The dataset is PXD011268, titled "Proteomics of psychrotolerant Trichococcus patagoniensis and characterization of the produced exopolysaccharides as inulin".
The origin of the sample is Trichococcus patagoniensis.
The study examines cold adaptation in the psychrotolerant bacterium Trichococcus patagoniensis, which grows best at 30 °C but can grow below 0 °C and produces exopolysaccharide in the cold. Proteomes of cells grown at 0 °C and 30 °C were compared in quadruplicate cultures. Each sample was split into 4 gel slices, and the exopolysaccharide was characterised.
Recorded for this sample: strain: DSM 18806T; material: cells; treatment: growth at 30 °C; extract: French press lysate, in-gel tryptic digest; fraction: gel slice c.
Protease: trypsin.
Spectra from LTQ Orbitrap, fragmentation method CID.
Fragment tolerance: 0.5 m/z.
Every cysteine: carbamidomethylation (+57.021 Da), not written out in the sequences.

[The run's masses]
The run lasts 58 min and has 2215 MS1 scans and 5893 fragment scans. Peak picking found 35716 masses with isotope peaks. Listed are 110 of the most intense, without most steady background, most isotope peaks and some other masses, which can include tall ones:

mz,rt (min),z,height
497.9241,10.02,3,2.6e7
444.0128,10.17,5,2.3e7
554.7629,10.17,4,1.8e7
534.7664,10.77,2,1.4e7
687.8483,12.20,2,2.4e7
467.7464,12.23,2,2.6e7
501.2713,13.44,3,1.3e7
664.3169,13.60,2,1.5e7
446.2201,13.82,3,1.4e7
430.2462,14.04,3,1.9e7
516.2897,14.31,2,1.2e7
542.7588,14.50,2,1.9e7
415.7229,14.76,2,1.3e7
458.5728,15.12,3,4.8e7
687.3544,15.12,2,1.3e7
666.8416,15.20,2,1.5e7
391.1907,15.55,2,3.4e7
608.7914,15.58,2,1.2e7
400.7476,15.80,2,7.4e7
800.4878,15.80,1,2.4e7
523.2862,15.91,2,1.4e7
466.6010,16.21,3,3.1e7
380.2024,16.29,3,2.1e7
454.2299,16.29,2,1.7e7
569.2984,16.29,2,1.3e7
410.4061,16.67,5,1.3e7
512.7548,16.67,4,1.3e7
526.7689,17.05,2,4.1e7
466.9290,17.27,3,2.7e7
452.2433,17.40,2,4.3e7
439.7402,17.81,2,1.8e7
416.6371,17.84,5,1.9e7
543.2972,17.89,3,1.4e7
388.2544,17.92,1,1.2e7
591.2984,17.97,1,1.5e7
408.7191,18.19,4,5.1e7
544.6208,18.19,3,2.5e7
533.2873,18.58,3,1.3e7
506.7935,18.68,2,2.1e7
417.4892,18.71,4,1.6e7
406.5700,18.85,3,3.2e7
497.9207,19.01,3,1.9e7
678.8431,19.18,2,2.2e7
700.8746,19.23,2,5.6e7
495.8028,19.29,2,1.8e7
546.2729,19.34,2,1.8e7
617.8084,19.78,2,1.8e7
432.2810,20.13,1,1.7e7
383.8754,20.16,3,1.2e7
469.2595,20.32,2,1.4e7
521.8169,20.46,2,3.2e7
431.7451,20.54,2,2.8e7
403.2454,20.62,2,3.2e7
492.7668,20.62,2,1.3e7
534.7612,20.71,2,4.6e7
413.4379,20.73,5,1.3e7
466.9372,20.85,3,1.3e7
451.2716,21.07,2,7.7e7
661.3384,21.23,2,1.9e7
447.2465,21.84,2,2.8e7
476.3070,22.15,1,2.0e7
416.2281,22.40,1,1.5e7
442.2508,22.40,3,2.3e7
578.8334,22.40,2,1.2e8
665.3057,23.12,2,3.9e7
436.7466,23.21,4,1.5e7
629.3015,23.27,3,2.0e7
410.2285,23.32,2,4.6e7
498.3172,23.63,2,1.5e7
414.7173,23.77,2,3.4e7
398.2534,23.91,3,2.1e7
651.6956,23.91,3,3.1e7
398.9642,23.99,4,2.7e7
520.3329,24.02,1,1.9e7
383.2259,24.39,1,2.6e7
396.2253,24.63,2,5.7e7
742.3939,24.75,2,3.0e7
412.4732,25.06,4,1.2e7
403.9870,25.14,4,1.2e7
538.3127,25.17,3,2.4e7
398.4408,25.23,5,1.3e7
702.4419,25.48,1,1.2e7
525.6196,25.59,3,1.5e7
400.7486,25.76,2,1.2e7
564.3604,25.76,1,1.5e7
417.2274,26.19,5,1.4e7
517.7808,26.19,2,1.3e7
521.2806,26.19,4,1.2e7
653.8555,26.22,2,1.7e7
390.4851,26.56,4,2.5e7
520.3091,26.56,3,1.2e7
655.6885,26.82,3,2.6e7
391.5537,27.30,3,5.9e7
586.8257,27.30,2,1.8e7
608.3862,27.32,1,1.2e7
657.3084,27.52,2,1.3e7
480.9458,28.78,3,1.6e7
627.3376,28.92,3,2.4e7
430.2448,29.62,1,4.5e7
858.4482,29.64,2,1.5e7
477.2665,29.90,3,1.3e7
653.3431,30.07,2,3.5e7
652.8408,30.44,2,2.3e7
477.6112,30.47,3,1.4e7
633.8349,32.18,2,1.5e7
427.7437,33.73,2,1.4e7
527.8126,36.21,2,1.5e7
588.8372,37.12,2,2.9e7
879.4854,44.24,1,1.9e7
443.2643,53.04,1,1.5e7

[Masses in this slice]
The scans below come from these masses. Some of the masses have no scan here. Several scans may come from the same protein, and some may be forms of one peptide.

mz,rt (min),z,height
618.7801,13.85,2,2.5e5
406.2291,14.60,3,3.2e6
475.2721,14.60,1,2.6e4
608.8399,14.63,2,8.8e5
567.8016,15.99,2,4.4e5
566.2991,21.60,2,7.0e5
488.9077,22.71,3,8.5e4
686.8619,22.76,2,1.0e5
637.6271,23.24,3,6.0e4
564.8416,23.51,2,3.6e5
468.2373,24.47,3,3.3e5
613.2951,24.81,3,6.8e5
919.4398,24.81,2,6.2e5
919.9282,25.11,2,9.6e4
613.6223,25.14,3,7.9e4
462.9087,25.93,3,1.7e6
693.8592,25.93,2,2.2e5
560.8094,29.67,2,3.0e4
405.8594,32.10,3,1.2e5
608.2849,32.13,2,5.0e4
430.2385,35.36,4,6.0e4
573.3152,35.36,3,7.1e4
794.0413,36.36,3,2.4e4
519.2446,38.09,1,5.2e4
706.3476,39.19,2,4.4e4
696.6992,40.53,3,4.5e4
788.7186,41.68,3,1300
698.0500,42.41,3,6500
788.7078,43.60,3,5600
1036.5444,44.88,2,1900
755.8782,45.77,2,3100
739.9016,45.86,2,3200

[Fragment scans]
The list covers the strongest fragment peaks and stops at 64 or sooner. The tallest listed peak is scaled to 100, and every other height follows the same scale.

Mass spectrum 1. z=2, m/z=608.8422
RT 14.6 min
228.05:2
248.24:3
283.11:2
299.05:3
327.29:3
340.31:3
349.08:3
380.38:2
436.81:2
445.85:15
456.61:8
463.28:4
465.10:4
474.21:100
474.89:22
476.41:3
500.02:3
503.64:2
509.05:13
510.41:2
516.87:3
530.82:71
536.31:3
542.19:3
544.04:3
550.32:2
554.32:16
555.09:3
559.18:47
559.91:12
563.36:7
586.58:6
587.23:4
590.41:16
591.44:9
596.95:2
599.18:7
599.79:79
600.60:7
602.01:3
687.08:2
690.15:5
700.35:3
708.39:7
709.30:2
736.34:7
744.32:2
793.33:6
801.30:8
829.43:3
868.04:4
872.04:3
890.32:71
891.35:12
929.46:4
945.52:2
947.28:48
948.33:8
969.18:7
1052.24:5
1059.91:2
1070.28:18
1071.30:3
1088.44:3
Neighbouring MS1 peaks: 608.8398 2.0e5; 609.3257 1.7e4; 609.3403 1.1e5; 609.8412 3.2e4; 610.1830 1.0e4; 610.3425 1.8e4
Best hit: VGIGPGKVCTTK [99%]
Source protein: GMP reductase (guaC, A0A2T5IK28)
Fragment assignments:
a4	299.05
y3	349.08
y8 2+	445.85
y9 2+	474.21
y4	509.05
y10 2+	530.82
y11 2+	559.18
p-H2O 2+	599.79
b8	708.39
b8 M+1	709.30
y6	736.34
y7	793.33
y8	890.32
y8 M+1	891.35
y9-H2O	929.46
y9	947.28
y9 M+1	948.33
b11	1070.28
b11 M+1	1071.30

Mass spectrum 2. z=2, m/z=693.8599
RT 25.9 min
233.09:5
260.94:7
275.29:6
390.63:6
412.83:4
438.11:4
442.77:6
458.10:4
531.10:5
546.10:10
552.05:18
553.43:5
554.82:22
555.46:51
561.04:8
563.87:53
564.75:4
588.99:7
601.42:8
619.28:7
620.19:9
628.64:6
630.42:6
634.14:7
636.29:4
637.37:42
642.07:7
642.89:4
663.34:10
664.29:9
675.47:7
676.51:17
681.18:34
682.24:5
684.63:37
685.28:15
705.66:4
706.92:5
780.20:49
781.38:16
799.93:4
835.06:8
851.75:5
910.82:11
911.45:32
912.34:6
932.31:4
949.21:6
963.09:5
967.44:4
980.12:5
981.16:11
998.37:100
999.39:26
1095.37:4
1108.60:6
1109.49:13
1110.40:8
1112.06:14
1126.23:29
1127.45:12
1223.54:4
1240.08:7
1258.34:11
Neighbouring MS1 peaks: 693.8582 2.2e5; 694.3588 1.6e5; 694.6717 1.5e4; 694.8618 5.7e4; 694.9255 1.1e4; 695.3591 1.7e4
Best hit: LFQSMVENYKK [99%]
Source protein: Phosphoribosylformylglycinamidine synthase subunit PurQ (purQ, A0A2T5IIG9)
Fragment assignments:
a2	233.09
b2	260.94
y6 2+	390.63
y3	438.11
b4-H2O	458.10
y4	552.05
y9-H2O 2+	554.82
y9 2+	563.87
b5-H2O	588.99
y10 2+	637.37
y5	681.18
y5 M+1	682.24
p-H2O 2+	684.63
y6	780.20
y6 M+1	781.38
b7	835.06
y7	911.45
y7 M+1	912.34
b8-NH3	932.31
b8	949.21
y8-NH3	981.16
y8	998.37
y8 M+1	999.39
b9-NH3	1095.37
b9	1112.06
y9	1126.23

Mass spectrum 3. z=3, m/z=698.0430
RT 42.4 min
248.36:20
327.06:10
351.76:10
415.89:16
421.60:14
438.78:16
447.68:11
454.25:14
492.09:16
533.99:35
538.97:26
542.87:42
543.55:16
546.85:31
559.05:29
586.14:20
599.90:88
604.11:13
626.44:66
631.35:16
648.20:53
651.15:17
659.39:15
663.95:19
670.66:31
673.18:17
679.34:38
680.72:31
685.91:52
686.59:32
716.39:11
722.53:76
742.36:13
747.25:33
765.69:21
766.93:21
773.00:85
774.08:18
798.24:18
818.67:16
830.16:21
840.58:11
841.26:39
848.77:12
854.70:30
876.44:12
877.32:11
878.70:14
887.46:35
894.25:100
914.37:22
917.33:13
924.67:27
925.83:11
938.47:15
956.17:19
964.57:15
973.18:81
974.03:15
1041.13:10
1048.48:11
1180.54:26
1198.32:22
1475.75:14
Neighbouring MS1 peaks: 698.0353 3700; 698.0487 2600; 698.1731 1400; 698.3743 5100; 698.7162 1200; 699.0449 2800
Best hit: ELQDKNIPFLFVTNNATK [99%]
Source protein: 4-nitrophenyl phosphatase (C8U37_112111, A0A2T5IJ70)
Fragment assignments:
b7 2+	421.60
y8 2+	447.68
b9 2+	542.87
a5	586.14
b10 2+	599.90
y11 2+	626.44
y6	648.20
b11 2+	673.18
b12 2+	722.53
y7	747.25
b13 2+	773.00
b14 2+	830.16
b7	841.26
b15 2+	887.46
y8	894.25
b17-H2O 2+	964.57
b17 2+	973.18
b10	1198.32

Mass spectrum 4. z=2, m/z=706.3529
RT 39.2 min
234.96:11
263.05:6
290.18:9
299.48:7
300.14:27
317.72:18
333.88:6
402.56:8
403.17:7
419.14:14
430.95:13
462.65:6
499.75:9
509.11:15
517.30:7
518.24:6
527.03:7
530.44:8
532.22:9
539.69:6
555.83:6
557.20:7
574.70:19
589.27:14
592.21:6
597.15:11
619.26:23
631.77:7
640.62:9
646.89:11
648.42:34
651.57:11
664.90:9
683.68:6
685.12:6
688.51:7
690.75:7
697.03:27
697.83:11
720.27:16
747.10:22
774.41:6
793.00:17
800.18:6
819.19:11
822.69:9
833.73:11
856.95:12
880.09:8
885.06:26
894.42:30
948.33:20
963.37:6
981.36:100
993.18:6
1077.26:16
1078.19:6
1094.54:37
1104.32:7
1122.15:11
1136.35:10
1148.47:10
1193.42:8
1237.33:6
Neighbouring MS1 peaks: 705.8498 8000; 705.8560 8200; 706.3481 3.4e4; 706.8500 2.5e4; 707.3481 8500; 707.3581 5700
Best hit: MSVISFQSLEDR [99%]
Source protein: Ribosomal RNA small subunit methyltransferase H (rsmH, A0A2T5IR35)
Fragment assignments:
y2 or a3	290.18
b3-H2O	300.14
a4	403.17
y3	419.14
b4	430.95
y4	532.22
y10 2+	597.15
y5	619.26
y11-H2O 2+	631.77
y11 2+	640.62
p-H2O 2+	697.03
y6	747.10
b8	880.09
y7	894.42
y8-H2O	963.37
y8	981.36
b9	993.18
y9-NH3	1077.26
y9-NH3 M+1	1078.19
y9	1094.54
b10-H2O	1104.32
y10	1193.42
b11	1237.33

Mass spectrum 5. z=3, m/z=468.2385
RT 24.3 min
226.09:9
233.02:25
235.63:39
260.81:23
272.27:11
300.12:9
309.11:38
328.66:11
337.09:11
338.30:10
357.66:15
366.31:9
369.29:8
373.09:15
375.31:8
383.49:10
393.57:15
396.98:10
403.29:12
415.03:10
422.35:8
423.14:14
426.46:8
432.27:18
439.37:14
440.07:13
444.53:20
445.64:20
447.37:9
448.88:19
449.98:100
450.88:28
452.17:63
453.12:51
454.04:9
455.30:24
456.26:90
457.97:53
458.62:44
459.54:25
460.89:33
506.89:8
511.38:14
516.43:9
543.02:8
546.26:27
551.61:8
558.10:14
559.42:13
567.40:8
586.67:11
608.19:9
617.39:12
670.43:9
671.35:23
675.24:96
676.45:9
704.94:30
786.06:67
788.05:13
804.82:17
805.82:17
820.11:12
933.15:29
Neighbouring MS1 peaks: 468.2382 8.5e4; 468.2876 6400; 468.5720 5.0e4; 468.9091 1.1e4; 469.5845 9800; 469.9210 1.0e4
Best hit: KNAEDIDFPTPR [99%]
Source protein: Glycosyl transferase family 1 (C8U37_10243, A0A2T5IQ76)
Fragment assignments:
y4 2+	235.63
y5 2+	309.11
y3	373.09
b7 2+	393.57
y7 2+	423.14
b8-H2O 2+	457.97
b5	558.10
b7	786.06
b8	933.15

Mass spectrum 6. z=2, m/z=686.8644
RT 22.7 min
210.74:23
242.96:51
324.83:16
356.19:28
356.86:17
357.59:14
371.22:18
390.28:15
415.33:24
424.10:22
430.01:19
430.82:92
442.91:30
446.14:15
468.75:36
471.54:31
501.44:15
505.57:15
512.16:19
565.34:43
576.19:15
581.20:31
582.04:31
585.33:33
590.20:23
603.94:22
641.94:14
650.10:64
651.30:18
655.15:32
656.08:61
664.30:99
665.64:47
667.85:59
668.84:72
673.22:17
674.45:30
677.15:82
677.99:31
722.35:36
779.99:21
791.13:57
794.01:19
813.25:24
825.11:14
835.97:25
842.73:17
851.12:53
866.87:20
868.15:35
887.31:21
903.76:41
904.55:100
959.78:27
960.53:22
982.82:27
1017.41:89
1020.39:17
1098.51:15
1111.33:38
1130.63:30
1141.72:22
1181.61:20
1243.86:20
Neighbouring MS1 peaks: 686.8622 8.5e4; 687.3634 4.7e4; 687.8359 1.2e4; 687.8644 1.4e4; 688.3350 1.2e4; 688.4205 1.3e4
Best hit: NQLLITNADQSR [99%]
Source protein: LacI family transcriptional regulator (C8U37_11047, A0A2T5IJX3)
Fragment assignments:
b2	242.96
b3	356.19
y5	576.19
b5	582.04
y7	791.13
b8	868.15
y8-NH3	887.31
y9	1017.41
b10	1111.33
y10	1130.63

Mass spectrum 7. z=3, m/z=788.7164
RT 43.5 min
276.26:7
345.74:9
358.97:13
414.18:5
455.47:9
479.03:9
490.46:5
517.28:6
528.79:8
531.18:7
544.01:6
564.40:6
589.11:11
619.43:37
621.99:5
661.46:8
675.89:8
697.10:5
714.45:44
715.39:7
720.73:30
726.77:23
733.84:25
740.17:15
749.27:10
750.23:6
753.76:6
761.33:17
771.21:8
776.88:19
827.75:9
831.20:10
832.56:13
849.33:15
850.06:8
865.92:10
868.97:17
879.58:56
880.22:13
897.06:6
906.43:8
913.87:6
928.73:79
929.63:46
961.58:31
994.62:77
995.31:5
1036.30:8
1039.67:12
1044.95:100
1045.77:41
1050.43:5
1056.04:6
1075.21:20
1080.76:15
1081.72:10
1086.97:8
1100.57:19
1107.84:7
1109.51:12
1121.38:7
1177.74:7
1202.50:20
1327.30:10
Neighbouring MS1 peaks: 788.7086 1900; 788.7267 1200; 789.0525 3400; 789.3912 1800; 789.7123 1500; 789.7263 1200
Best hit: FGATMVM(ox)IGSLLAGHDESPGETK [98%]
Source protein: GMP reductase (guaC, A0A2T5IK28)
Fragment assignments:
b3	276.26
y10 2+	528.79
y5	531.18
y11 2+	564.40
b12 2+	619.43
y20 3+	697.10
y14 2+ or y21 3+	720.73
y15 2+	749.27
b8-H2O	849.33
y17 2+	879.58
b9-H2O	906.43
y18 2+	928.73
y19 2+ or b20 2+	994.62
y20 2+	1044.95
y21 2+	1080.76

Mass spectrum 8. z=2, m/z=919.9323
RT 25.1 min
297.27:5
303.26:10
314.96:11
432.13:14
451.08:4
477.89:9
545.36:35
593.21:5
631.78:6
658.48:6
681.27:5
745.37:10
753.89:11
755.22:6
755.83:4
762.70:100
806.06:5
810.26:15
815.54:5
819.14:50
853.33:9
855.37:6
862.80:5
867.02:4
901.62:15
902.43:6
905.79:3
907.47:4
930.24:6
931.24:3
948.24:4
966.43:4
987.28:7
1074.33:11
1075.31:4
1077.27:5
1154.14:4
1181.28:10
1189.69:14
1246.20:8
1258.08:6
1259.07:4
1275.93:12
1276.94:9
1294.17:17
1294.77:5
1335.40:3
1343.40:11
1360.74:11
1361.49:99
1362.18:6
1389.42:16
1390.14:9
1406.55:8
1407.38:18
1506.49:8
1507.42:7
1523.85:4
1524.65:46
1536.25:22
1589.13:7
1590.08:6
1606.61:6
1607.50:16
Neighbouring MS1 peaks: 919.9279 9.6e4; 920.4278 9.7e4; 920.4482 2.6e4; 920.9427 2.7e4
Best hit: NSIYN(deam)GDSNQSIIEAGR [98%]
Source protein: GMP reductase (guaC, A0A2T5IK28)
Fragment assignments:
y3	303.26
b3	314.96
y4	432.13
b4	477.89
y5	545.36
b5	593.21
y13 2+	681.27
y7	745.37
y14-H2O 2+	753.89
y14 2+	762.70
y15-H2O 2+	810.26
y15 2+	819.14
y8-H2O	855.37
y16 2+	862.80
b9-H2O	948.24
b9	966.43
y9	987.28
y10	1074.33
y10 M+1	1075.31
b10-NH3	1077.27
b11	1181.28
y11	1189.69
b12	1294.17
y13-H2O	1343.40
y13	1361.49
b13-H2O	1389.42
b13	1407.38
y14-H2O	1506.49
y14	1524.65
b15	1607.50

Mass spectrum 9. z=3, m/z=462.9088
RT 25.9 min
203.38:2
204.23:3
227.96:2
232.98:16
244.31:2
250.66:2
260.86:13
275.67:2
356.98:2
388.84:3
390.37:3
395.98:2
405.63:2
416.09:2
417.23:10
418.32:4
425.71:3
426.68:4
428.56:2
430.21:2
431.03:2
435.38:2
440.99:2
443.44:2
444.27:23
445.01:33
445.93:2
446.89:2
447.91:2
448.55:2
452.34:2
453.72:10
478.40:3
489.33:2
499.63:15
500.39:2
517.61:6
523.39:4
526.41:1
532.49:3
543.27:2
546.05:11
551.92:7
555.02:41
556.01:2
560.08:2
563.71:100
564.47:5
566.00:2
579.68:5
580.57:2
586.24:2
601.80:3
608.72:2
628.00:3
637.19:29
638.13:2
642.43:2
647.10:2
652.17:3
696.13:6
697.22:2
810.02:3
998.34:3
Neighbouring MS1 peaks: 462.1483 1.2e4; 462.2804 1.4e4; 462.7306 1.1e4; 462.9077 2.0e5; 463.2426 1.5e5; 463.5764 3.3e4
Same neutral mass as scan 2, in a different charge state and at about the same time. Shared peaks include scan 2's b2, y4, y6 2+, y8, y9 2+ and y10 2+.
Best hit: LFQSMVENYKK [95%]
Source protein: Phosphoribosylformylglycinamidine synthase subunit PurQ (purQ, A0A2T5IIG9)
Fragment assignments:
a2	232.98
b2	260.86
b3	388.84
y6 2+	390.37
y8 2+	499.63
y4	551.92
y9-NH3 2+ or y9-H2O 2+	555.02
y9 2+	563.71
y10 2+	637.19
y8	998.34

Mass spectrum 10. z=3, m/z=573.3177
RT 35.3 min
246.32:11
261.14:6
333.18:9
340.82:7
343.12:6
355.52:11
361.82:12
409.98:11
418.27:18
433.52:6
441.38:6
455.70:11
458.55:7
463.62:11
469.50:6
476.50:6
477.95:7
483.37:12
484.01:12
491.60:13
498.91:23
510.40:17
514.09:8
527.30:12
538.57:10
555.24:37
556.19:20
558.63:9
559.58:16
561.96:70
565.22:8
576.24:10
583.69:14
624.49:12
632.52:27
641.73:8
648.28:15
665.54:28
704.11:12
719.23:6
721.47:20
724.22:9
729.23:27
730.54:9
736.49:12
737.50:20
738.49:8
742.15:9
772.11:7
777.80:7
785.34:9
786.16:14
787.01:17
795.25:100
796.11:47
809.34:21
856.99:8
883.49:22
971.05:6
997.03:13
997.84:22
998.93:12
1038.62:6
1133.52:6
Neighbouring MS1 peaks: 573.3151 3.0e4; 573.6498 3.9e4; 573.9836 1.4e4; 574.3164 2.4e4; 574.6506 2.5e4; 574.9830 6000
Best hit: KNEVLHNFALEYIK [99%]
Source protein: Glycosyl transferase family 1 (C8U37_10243, A0A2T5IQ76)
Fragment assignments:
b7 2+	418.27
y7-H2O 2+	433.52
b9 2+	527.30
y10 2+	624.49
y5	665.54
b6	721.47
y6	736.49
y13 2+	795.25
y7	883.49

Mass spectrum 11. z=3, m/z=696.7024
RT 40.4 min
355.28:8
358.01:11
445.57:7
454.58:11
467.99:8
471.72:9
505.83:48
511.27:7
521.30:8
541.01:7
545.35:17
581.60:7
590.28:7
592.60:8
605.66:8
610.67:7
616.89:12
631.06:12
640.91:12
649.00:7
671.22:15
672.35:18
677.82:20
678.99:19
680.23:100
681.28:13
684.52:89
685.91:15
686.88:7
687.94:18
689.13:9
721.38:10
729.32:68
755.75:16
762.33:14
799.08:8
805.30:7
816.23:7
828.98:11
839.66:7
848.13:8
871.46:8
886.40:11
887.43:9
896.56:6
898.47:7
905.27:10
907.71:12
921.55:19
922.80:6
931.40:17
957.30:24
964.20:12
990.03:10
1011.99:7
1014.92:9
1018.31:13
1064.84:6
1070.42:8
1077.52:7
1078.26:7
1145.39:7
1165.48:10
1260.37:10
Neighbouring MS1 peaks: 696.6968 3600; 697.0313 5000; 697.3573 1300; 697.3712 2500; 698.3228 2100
Best hit: EVM(ox)PATFLIAGNVGTPEAVR [90%]
Source protein: GMP reductase (guaC, A0A2T5IK28)
Fragment assignments:
b3-H2O	358.01
y9 2+	471.72
b10 2+	545.35
y12 2+	592.60
b12 2+	631.06
y13 2+	649.00
y6	672.35
b13 2+	680.23
y7	729.32
b16-H2O 2+	799.08
y17-H2O 2+	848.13
b8	905.27
y18-H2O 2+	921.55
b19 2+	957.30
b9	1018.31
y11	1070.42

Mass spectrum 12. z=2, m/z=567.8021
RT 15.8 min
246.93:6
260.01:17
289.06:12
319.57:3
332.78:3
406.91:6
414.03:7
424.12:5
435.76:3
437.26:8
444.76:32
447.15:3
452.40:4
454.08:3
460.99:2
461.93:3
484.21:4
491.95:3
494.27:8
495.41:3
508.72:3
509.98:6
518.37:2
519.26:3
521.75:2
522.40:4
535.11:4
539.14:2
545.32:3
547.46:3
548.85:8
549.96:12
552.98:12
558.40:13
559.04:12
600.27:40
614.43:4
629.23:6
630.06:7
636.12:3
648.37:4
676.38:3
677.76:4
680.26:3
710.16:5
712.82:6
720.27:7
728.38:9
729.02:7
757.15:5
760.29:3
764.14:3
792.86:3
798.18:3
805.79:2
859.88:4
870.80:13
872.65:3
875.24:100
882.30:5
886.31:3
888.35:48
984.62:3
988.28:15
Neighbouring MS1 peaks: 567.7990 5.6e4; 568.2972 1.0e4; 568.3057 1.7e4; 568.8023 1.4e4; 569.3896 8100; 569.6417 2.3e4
Best hit: FVCKPQDLK [99%]
Source protein: Phosphoribosylformylglycinamidine synthase subunit PurQ (purQ, A0A2T5IIG9)
Fragment assignments:
b2	246.93
y2	260.01
b3	406.91
y7 2+	444.76
y8 2+	494.27
b4	535.11
p-H2O 2+	558.40
y5	600.27
y6	728.38
b6	760.29
b7	875.24
y7	888.35
b8	988.28

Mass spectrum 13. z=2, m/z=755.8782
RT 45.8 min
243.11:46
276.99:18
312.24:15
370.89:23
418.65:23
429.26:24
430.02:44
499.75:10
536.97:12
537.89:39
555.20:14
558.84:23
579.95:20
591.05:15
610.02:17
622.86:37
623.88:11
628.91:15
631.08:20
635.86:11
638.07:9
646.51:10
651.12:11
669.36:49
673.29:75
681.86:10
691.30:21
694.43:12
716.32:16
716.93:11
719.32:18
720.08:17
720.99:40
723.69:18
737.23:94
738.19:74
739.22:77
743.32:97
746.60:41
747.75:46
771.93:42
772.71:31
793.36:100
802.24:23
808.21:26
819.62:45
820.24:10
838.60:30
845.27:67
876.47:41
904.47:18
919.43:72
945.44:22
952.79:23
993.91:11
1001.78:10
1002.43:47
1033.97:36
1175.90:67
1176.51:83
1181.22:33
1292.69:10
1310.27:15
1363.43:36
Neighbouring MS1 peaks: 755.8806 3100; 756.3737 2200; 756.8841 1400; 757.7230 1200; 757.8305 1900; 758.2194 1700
Best hit: EAEFDFVNELVAK [99%]
Source protein: GMP reductase (guaC, A0A2T5IK28)
Fragment assignments:
y6	673.29
y12 2+	691.30
b6	739.22
p-H2O 2+	746.60
p-NH3 2+	747.75
b7-H2O	820.24
y8	919.43

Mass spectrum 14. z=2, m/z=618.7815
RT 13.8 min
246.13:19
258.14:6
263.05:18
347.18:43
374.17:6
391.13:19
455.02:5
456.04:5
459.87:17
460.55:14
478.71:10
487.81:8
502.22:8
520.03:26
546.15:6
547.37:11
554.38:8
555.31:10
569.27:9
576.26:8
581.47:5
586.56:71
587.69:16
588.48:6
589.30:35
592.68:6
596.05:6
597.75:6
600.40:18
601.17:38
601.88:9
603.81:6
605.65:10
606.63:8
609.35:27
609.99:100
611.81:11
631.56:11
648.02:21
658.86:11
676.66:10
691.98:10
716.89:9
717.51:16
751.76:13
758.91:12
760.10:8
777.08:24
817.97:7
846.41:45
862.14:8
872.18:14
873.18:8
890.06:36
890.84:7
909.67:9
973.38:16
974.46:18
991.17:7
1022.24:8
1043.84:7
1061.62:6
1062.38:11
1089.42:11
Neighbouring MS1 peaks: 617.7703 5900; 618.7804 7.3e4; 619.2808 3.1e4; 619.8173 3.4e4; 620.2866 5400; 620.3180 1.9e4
Best hit: M(ox)DQEQELTAR [99%]
Source protein: Ribosomal RNA small subunit methyltransferase H (rsmH, A0A2T5IR35)
Fragment assignments:
y2	246.13
b2	263.05
y3	347.18
b3-NH3	374.17
b3	391.13
y8 2+	487.81
b4-H2O	502.22
b4	520.03
y5	589.30
p-H2O 2+	609.99
b5	648.02
y6	717.51
b6	777.08
y7	846.41
b7-H2O	872.18
b7-H2O M+1	873.18
b7	890.06
b8-H2O	973.38
y8	974.46
b9	1062.38
y9	1089.42

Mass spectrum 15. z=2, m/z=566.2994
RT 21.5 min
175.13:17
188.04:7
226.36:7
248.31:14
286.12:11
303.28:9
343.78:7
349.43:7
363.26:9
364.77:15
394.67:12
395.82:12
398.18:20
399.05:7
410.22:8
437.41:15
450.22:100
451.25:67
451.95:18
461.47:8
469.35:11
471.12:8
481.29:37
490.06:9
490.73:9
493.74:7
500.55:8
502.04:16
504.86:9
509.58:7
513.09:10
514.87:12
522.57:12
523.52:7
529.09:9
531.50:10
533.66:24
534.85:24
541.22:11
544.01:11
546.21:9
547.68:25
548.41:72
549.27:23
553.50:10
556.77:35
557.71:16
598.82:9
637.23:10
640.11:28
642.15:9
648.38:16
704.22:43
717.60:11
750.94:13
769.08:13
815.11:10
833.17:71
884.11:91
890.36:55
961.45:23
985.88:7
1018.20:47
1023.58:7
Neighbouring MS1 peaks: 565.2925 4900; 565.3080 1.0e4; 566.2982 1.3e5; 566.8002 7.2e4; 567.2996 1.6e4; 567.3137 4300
Best hit: IGAGEIEVDTK [99%]
Source protein: Glycosyl transferase family 1 (C8U37_10243, A0A2T5IQ76)
Fragment assignments:
y6-H2O 2+	343.78
y3	363.26
y9 2+	481.29
y10 2+	509.58
b6	541.22
y6	704.22
b8	769.08
y7	833.17
b9	884.11
y8	890.36
y9	961.45
y10	1018.20

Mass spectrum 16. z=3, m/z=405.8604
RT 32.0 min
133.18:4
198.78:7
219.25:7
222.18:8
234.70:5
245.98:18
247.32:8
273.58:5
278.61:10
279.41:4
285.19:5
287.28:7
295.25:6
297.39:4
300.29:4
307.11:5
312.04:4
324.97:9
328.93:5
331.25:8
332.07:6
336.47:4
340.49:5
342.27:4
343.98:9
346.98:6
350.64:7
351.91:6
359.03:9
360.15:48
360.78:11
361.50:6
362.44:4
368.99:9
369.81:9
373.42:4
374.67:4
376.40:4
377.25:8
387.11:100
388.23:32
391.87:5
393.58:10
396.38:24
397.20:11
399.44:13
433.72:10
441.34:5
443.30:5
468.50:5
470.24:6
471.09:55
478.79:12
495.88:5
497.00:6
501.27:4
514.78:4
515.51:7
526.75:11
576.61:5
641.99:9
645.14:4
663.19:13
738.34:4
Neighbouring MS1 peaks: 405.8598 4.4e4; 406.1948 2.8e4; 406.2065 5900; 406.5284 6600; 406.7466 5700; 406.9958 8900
Best hit: EGYFYIMHR [99%]
Source protein: GMP reductase (guaC, A0A2T5IK28)
Fragment assignments:
y3 2+	222.18
y4 2+	278.61
y2	312.04
y7 3+	343.98
y5 2+	360.15
b6 2+	387.11
y6 2+	433.72
y3	443.30

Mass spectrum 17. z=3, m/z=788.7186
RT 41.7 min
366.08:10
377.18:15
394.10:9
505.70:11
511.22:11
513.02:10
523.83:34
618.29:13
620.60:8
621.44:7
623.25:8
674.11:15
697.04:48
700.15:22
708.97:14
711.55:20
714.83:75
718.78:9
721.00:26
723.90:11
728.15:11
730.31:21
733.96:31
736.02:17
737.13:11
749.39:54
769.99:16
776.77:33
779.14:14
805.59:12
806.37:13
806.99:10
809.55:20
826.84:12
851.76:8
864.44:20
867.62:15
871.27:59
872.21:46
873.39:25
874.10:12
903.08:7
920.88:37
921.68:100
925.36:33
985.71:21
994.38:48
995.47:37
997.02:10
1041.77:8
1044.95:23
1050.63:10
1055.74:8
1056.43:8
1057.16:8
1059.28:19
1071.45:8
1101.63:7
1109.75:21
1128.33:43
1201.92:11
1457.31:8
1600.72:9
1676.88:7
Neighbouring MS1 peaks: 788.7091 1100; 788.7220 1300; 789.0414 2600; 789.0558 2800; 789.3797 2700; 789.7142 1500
Same precursor as scan 7, but 2 min earlier. A modification may sit on another residue here, which would move the fragments between the two sites. Shared peaks include that scan's y15 2+, y20 2+ and y20 3+.
Best hit: FGATM(ox)VMIGSLLAGHDESPGETK [99%]
Source protein: GMP reductase (guaC, A0A2T5IK28)
Fragment assignments:
y3 or b4	377.18
y6	618.29
y12 2+	620.60
b6	623.25
y20 3+	697.04
y14 2+ or y21 3+	721.00
y7-NH3	730.31
y15 2+	749.39
y16 2+	806.37
b16 2+	809.55
b8	867.62
y17 2+	871.27
b17 2+	874.10
y18 2+	920.88
b20-H2O 2+ or y19-H2O 2+	985.71
b20 2+ or y19 2+	994.38
y20 2+	1044.95
y10	1056.43
b21 2+	1059.28
b22 2+	1109.75

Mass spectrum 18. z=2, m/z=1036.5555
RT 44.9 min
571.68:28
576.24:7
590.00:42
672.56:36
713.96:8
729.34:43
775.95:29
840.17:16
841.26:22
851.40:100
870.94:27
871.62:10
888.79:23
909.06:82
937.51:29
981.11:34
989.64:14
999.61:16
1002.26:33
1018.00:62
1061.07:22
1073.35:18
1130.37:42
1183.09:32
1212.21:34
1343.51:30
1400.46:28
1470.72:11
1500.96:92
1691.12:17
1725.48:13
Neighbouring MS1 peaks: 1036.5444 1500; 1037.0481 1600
Best hit: EVMPATFLIAGNVGTPEAVR [90%]
Source protein: GMP reductase (guaC, A0A2T5IK28)
Fragment assignments:
y7	729.34
b7	775.95
y10	999.61
b9	1002.26
b10	1073.35
b11	1130.37
b13	1343.51
b14	1400.46

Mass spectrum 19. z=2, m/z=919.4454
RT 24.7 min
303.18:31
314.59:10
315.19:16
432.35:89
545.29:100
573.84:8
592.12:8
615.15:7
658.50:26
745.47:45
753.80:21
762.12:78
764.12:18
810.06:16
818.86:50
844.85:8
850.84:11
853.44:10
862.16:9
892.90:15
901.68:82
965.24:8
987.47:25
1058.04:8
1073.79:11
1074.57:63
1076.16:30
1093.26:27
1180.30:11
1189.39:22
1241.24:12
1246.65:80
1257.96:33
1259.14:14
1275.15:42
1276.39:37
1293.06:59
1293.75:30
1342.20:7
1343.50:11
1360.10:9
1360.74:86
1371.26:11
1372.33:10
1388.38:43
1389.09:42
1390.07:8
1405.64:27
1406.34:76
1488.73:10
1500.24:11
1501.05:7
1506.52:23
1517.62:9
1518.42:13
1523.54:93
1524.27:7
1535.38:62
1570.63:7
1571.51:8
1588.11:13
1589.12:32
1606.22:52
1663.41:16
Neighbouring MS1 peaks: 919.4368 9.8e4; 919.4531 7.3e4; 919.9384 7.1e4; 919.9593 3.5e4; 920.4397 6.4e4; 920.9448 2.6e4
Compared with scan 8, the neutral mass is about 0.97 Da lighter. The peaks in common include that scan's y3, y4, y5, y7, y9, y10, y11 and y15 2+.
Best hit: NSIYNGDSNQSIIEAGR [99%]
Source protein: GMP reductase (guaC, A0A2T5IK28)
Fragment assignments:
y3	303.18
b3	315.19
y4	432.35
y5	545.29
b5	592.12
y6	658.50
y7	745.47
b7	764.12
y15-H2O 2+	810.06
y15 2+	818.86
y16-H2O 2+	853.44
b9	965.24
y9	987.47
y10	1074.57
b10	1093.26
b11	1180.30
y11	1189.39
y12	1246.65
b12	1293.75
y13	1360.74
b14-H2O	1517.62
y14	1523.54

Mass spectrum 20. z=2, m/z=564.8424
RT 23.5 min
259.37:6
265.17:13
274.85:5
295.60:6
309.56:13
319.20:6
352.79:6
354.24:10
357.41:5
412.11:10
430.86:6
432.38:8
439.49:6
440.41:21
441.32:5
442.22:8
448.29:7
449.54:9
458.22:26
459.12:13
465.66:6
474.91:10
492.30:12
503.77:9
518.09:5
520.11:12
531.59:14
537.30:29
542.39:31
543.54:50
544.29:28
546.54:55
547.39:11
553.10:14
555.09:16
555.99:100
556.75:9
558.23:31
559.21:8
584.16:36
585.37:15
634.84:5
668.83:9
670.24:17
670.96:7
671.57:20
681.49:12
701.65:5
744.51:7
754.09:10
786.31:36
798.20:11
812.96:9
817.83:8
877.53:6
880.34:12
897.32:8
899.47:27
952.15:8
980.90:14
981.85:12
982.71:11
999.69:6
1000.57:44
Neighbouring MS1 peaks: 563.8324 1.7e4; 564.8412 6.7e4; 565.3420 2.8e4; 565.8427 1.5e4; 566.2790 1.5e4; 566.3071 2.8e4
Best hit: KTIDLVQVGR [99%]
Source protein: Glycosyl transferase family 1 (C8U37_10243, A0A2T5IQ76)
Fragment assignments:
y4-NH3	442.22
b4	458.22
p-H2O 2+	555.99
y5	558.23
y5 M+1	559.21
b6	670.24
y6	671.57
y7	786.31
b7	798.20
b8	897.32
y8	899.47
y9	1000.57

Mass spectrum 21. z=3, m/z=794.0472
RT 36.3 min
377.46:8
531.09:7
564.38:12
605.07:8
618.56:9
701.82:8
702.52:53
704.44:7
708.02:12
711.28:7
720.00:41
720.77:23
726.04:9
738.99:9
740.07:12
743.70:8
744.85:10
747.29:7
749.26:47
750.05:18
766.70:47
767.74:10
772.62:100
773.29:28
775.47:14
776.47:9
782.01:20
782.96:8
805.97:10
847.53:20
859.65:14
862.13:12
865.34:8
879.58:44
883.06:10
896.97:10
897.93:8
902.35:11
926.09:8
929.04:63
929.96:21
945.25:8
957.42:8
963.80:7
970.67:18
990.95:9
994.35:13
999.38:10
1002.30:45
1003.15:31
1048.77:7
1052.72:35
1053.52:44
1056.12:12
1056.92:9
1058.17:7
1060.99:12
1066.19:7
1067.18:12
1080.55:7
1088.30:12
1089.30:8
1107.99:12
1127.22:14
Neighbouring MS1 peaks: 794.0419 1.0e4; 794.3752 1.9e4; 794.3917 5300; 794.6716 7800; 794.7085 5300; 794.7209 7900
Compared with scan 17, this peptide measures about 15.99 Da heavier. The peaks in common include scan 17's y15 2+ and y16 2+. Shifted by that mass, divided by the ion's charge: that scan's b21 2+ to 1067.18, y17 2+ to 879.58, y18 2+ to 929.04, y20 2+ to 1052.72, y20 3+ to 702.52.
Best hit: FGATM(ox)VM(ox)IGSLLAGHDESPGETK [99%]
Source protein: GMP reductase (guaC, A0A2T5IK28)
Fragment assignments:
y5	531.09
y11 2+	564.38
b12-H2O 2+ or y6	618.56
y20 3+	702.52
y7	747.29
y15 2+	749.26
y16 2+	805.97
b8-H2O	865.34
y17 2+	879.58
y18 2+	929.04
y9	999.38
y19 2+ or b20 2+	1002.30
y20 2+	1052.72
b21-H2O 2+	1058.17
b21 2+	1067.18

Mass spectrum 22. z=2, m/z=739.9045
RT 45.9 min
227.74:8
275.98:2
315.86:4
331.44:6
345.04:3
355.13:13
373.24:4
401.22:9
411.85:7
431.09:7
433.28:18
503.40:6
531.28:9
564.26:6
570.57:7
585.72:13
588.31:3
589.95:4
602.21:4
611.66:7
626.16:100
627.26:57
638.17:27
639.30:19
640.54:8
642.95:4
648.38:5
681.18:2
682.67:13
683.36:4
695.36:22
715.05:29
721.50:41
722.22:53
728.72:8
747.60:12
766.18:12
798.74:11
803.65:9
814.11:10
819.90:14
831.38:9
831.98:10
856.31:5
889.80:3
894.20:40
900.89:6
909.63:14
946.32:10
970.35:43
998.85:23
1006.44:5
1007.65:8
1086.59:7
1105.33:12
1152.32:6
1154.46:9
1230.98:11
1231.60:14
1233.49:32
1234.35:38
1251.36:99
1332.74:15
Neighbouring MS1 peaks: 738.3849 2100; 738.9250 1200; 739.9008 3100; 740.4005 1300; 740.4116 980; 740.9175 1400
Relative to scan 3, the neutral mass is about 613.31 Da lighter. The peaks in common include that scan's y6, y7, y8 and y11 2+.
Best hit: NIPFLFVTNNATK [99%]
Source protein: 4-nitrophenyl phosphatase (C8U37_112111, A0A2T5IJ70)
Fragment assignments:
y6-H2O 2+	315.86
y4	433.28
y11 2+	626.16
y6	648.38
y7	747.60
b7	831.38
y8	894.20
y9	1007.65
y10	1154.46
b11	1231.60
y11	1251.36
b12	1332.74

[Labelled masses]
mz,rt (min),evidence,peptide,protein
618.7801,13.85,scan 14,M(ox)DQEQELTAR,rsmH
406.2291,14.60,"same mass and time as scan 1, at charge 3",VGIGPGKVCTTK,guaC
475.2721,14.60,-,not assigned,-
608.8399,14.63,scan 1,VGIGPGKVCTTK,guaC
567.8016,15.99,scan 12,FVCKPQDLK,purQ
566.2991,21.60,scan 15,IGAGEIEVDTK,Glycosyl transferase family 1 (A0A2T5IQ76)
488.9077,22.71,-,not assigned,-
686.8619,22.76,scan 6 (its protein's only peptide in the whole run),NQLLITNADQSR,LacI family transcriptional regulator (A0A2T5IJX3) (rests on one peptide)
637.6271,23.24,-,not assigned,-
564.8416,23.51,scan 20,KTIDLVQVGR,Glycosyl transferase family 1 (A0A2T5IQ76)
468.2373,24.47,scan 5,KNAEDIDFPTPR,Glycosyl transferase family 1 (A0A2T5IQ76)
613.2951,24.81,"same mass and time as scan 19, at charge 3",NSIYNGDSNQSIIEAGR,guaC
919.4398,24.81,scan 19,NSIYNGDSNQSIIEAGR,guaC
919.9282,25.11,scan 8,NSIYN(deam)GDSNQSIIEAGR,guaC
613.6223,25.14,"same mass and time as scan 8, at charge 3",NSIYN(deam)GDSNQSIIEAGR,guaC
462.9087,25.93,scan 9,LFQSMVENYKK,purQ
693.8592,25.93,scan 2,LFQSMVENYKK,purQ
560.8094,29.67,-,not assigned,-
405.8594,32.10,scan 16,EGYFYIMHR,guaC
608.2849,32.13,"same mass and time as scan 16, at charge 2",EGYFYIMHR,guaC
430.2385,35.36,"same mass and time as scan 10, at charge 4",KNEVLHNFALEYIK,Glycosyl transferase family 1 (A0A2T5IQ76)
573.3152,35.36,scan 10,KNEVLHNFALEYIK,Glycosyl transferase family 1 (A0A2T5IQ76)
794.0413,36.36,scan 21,FGATM(ox)VM(ox)IGSLLAGHDESPGETK,guaC
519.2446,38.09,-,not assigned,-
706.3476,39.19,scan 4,MSVISFQSLEDR,rsmH
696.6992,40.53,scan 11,EVM(ox)PATFLIAGNVGTPEAVR,guaC
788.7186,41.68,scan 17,FGATM(ox)VMIGSLLAGHDESPGETK,guaC
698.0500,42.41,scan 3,ELQDKNIPFLFVTNNATK,4-nitrophenyl phosphatase (A0A2T5IJ70)
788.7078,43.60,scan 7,FGATMVM(ox)IGSLLAGHDESPGETK,guaC
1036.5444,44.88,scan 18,EVMPATFLIAGNVGTPEAVR,guaC
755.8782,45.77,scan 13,EAEFDFVNELVAK,guaC
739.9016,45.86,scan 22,NIPFLFVTNNATK,4-nitrophenyl phosphatase (A0A2T5IJ70)

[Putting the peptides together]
- Scans 1, 7, 8, 11, 13, 16, 17, 18, 19 and 21: 6 peptides of GMP reductase (guaC, A0A2T5IK28). These scans cover residues 59-67, 95-107, 135-154, 166-177, 221-243 and 317-333 of its 343 residues.
- Scans 2, 9 and 12: 2 peptides of Phosphoribosylformylglycinamidine synthase subunit PurQ (purQ, A0A2T5IIG9). These scans cover residues 110-118 and 212-222 of its 226 residues.
- Scans 3 and 22: 2 peptides of 4-nitrophenyl phosphatase (C8U37_112111, A0A2T5IJ70). These scans cover residues 17-34 of its 241 residues.
- Scans 4 and 14: 2 peptides of Ribosomal RNA small subunit methyltransferase H (rsmH, A0A2T5IR35). These scans cover residues 131-140 and 241-252 of its 316 residues.
- Scans 5, 10, 15 and 20: 4 peptides of Glycosyl transferase family 1 (C8U37_10243, A0A2T5IQ76). These scans cover residues 159-182, 242-253 and 299-309 of its 336 residues.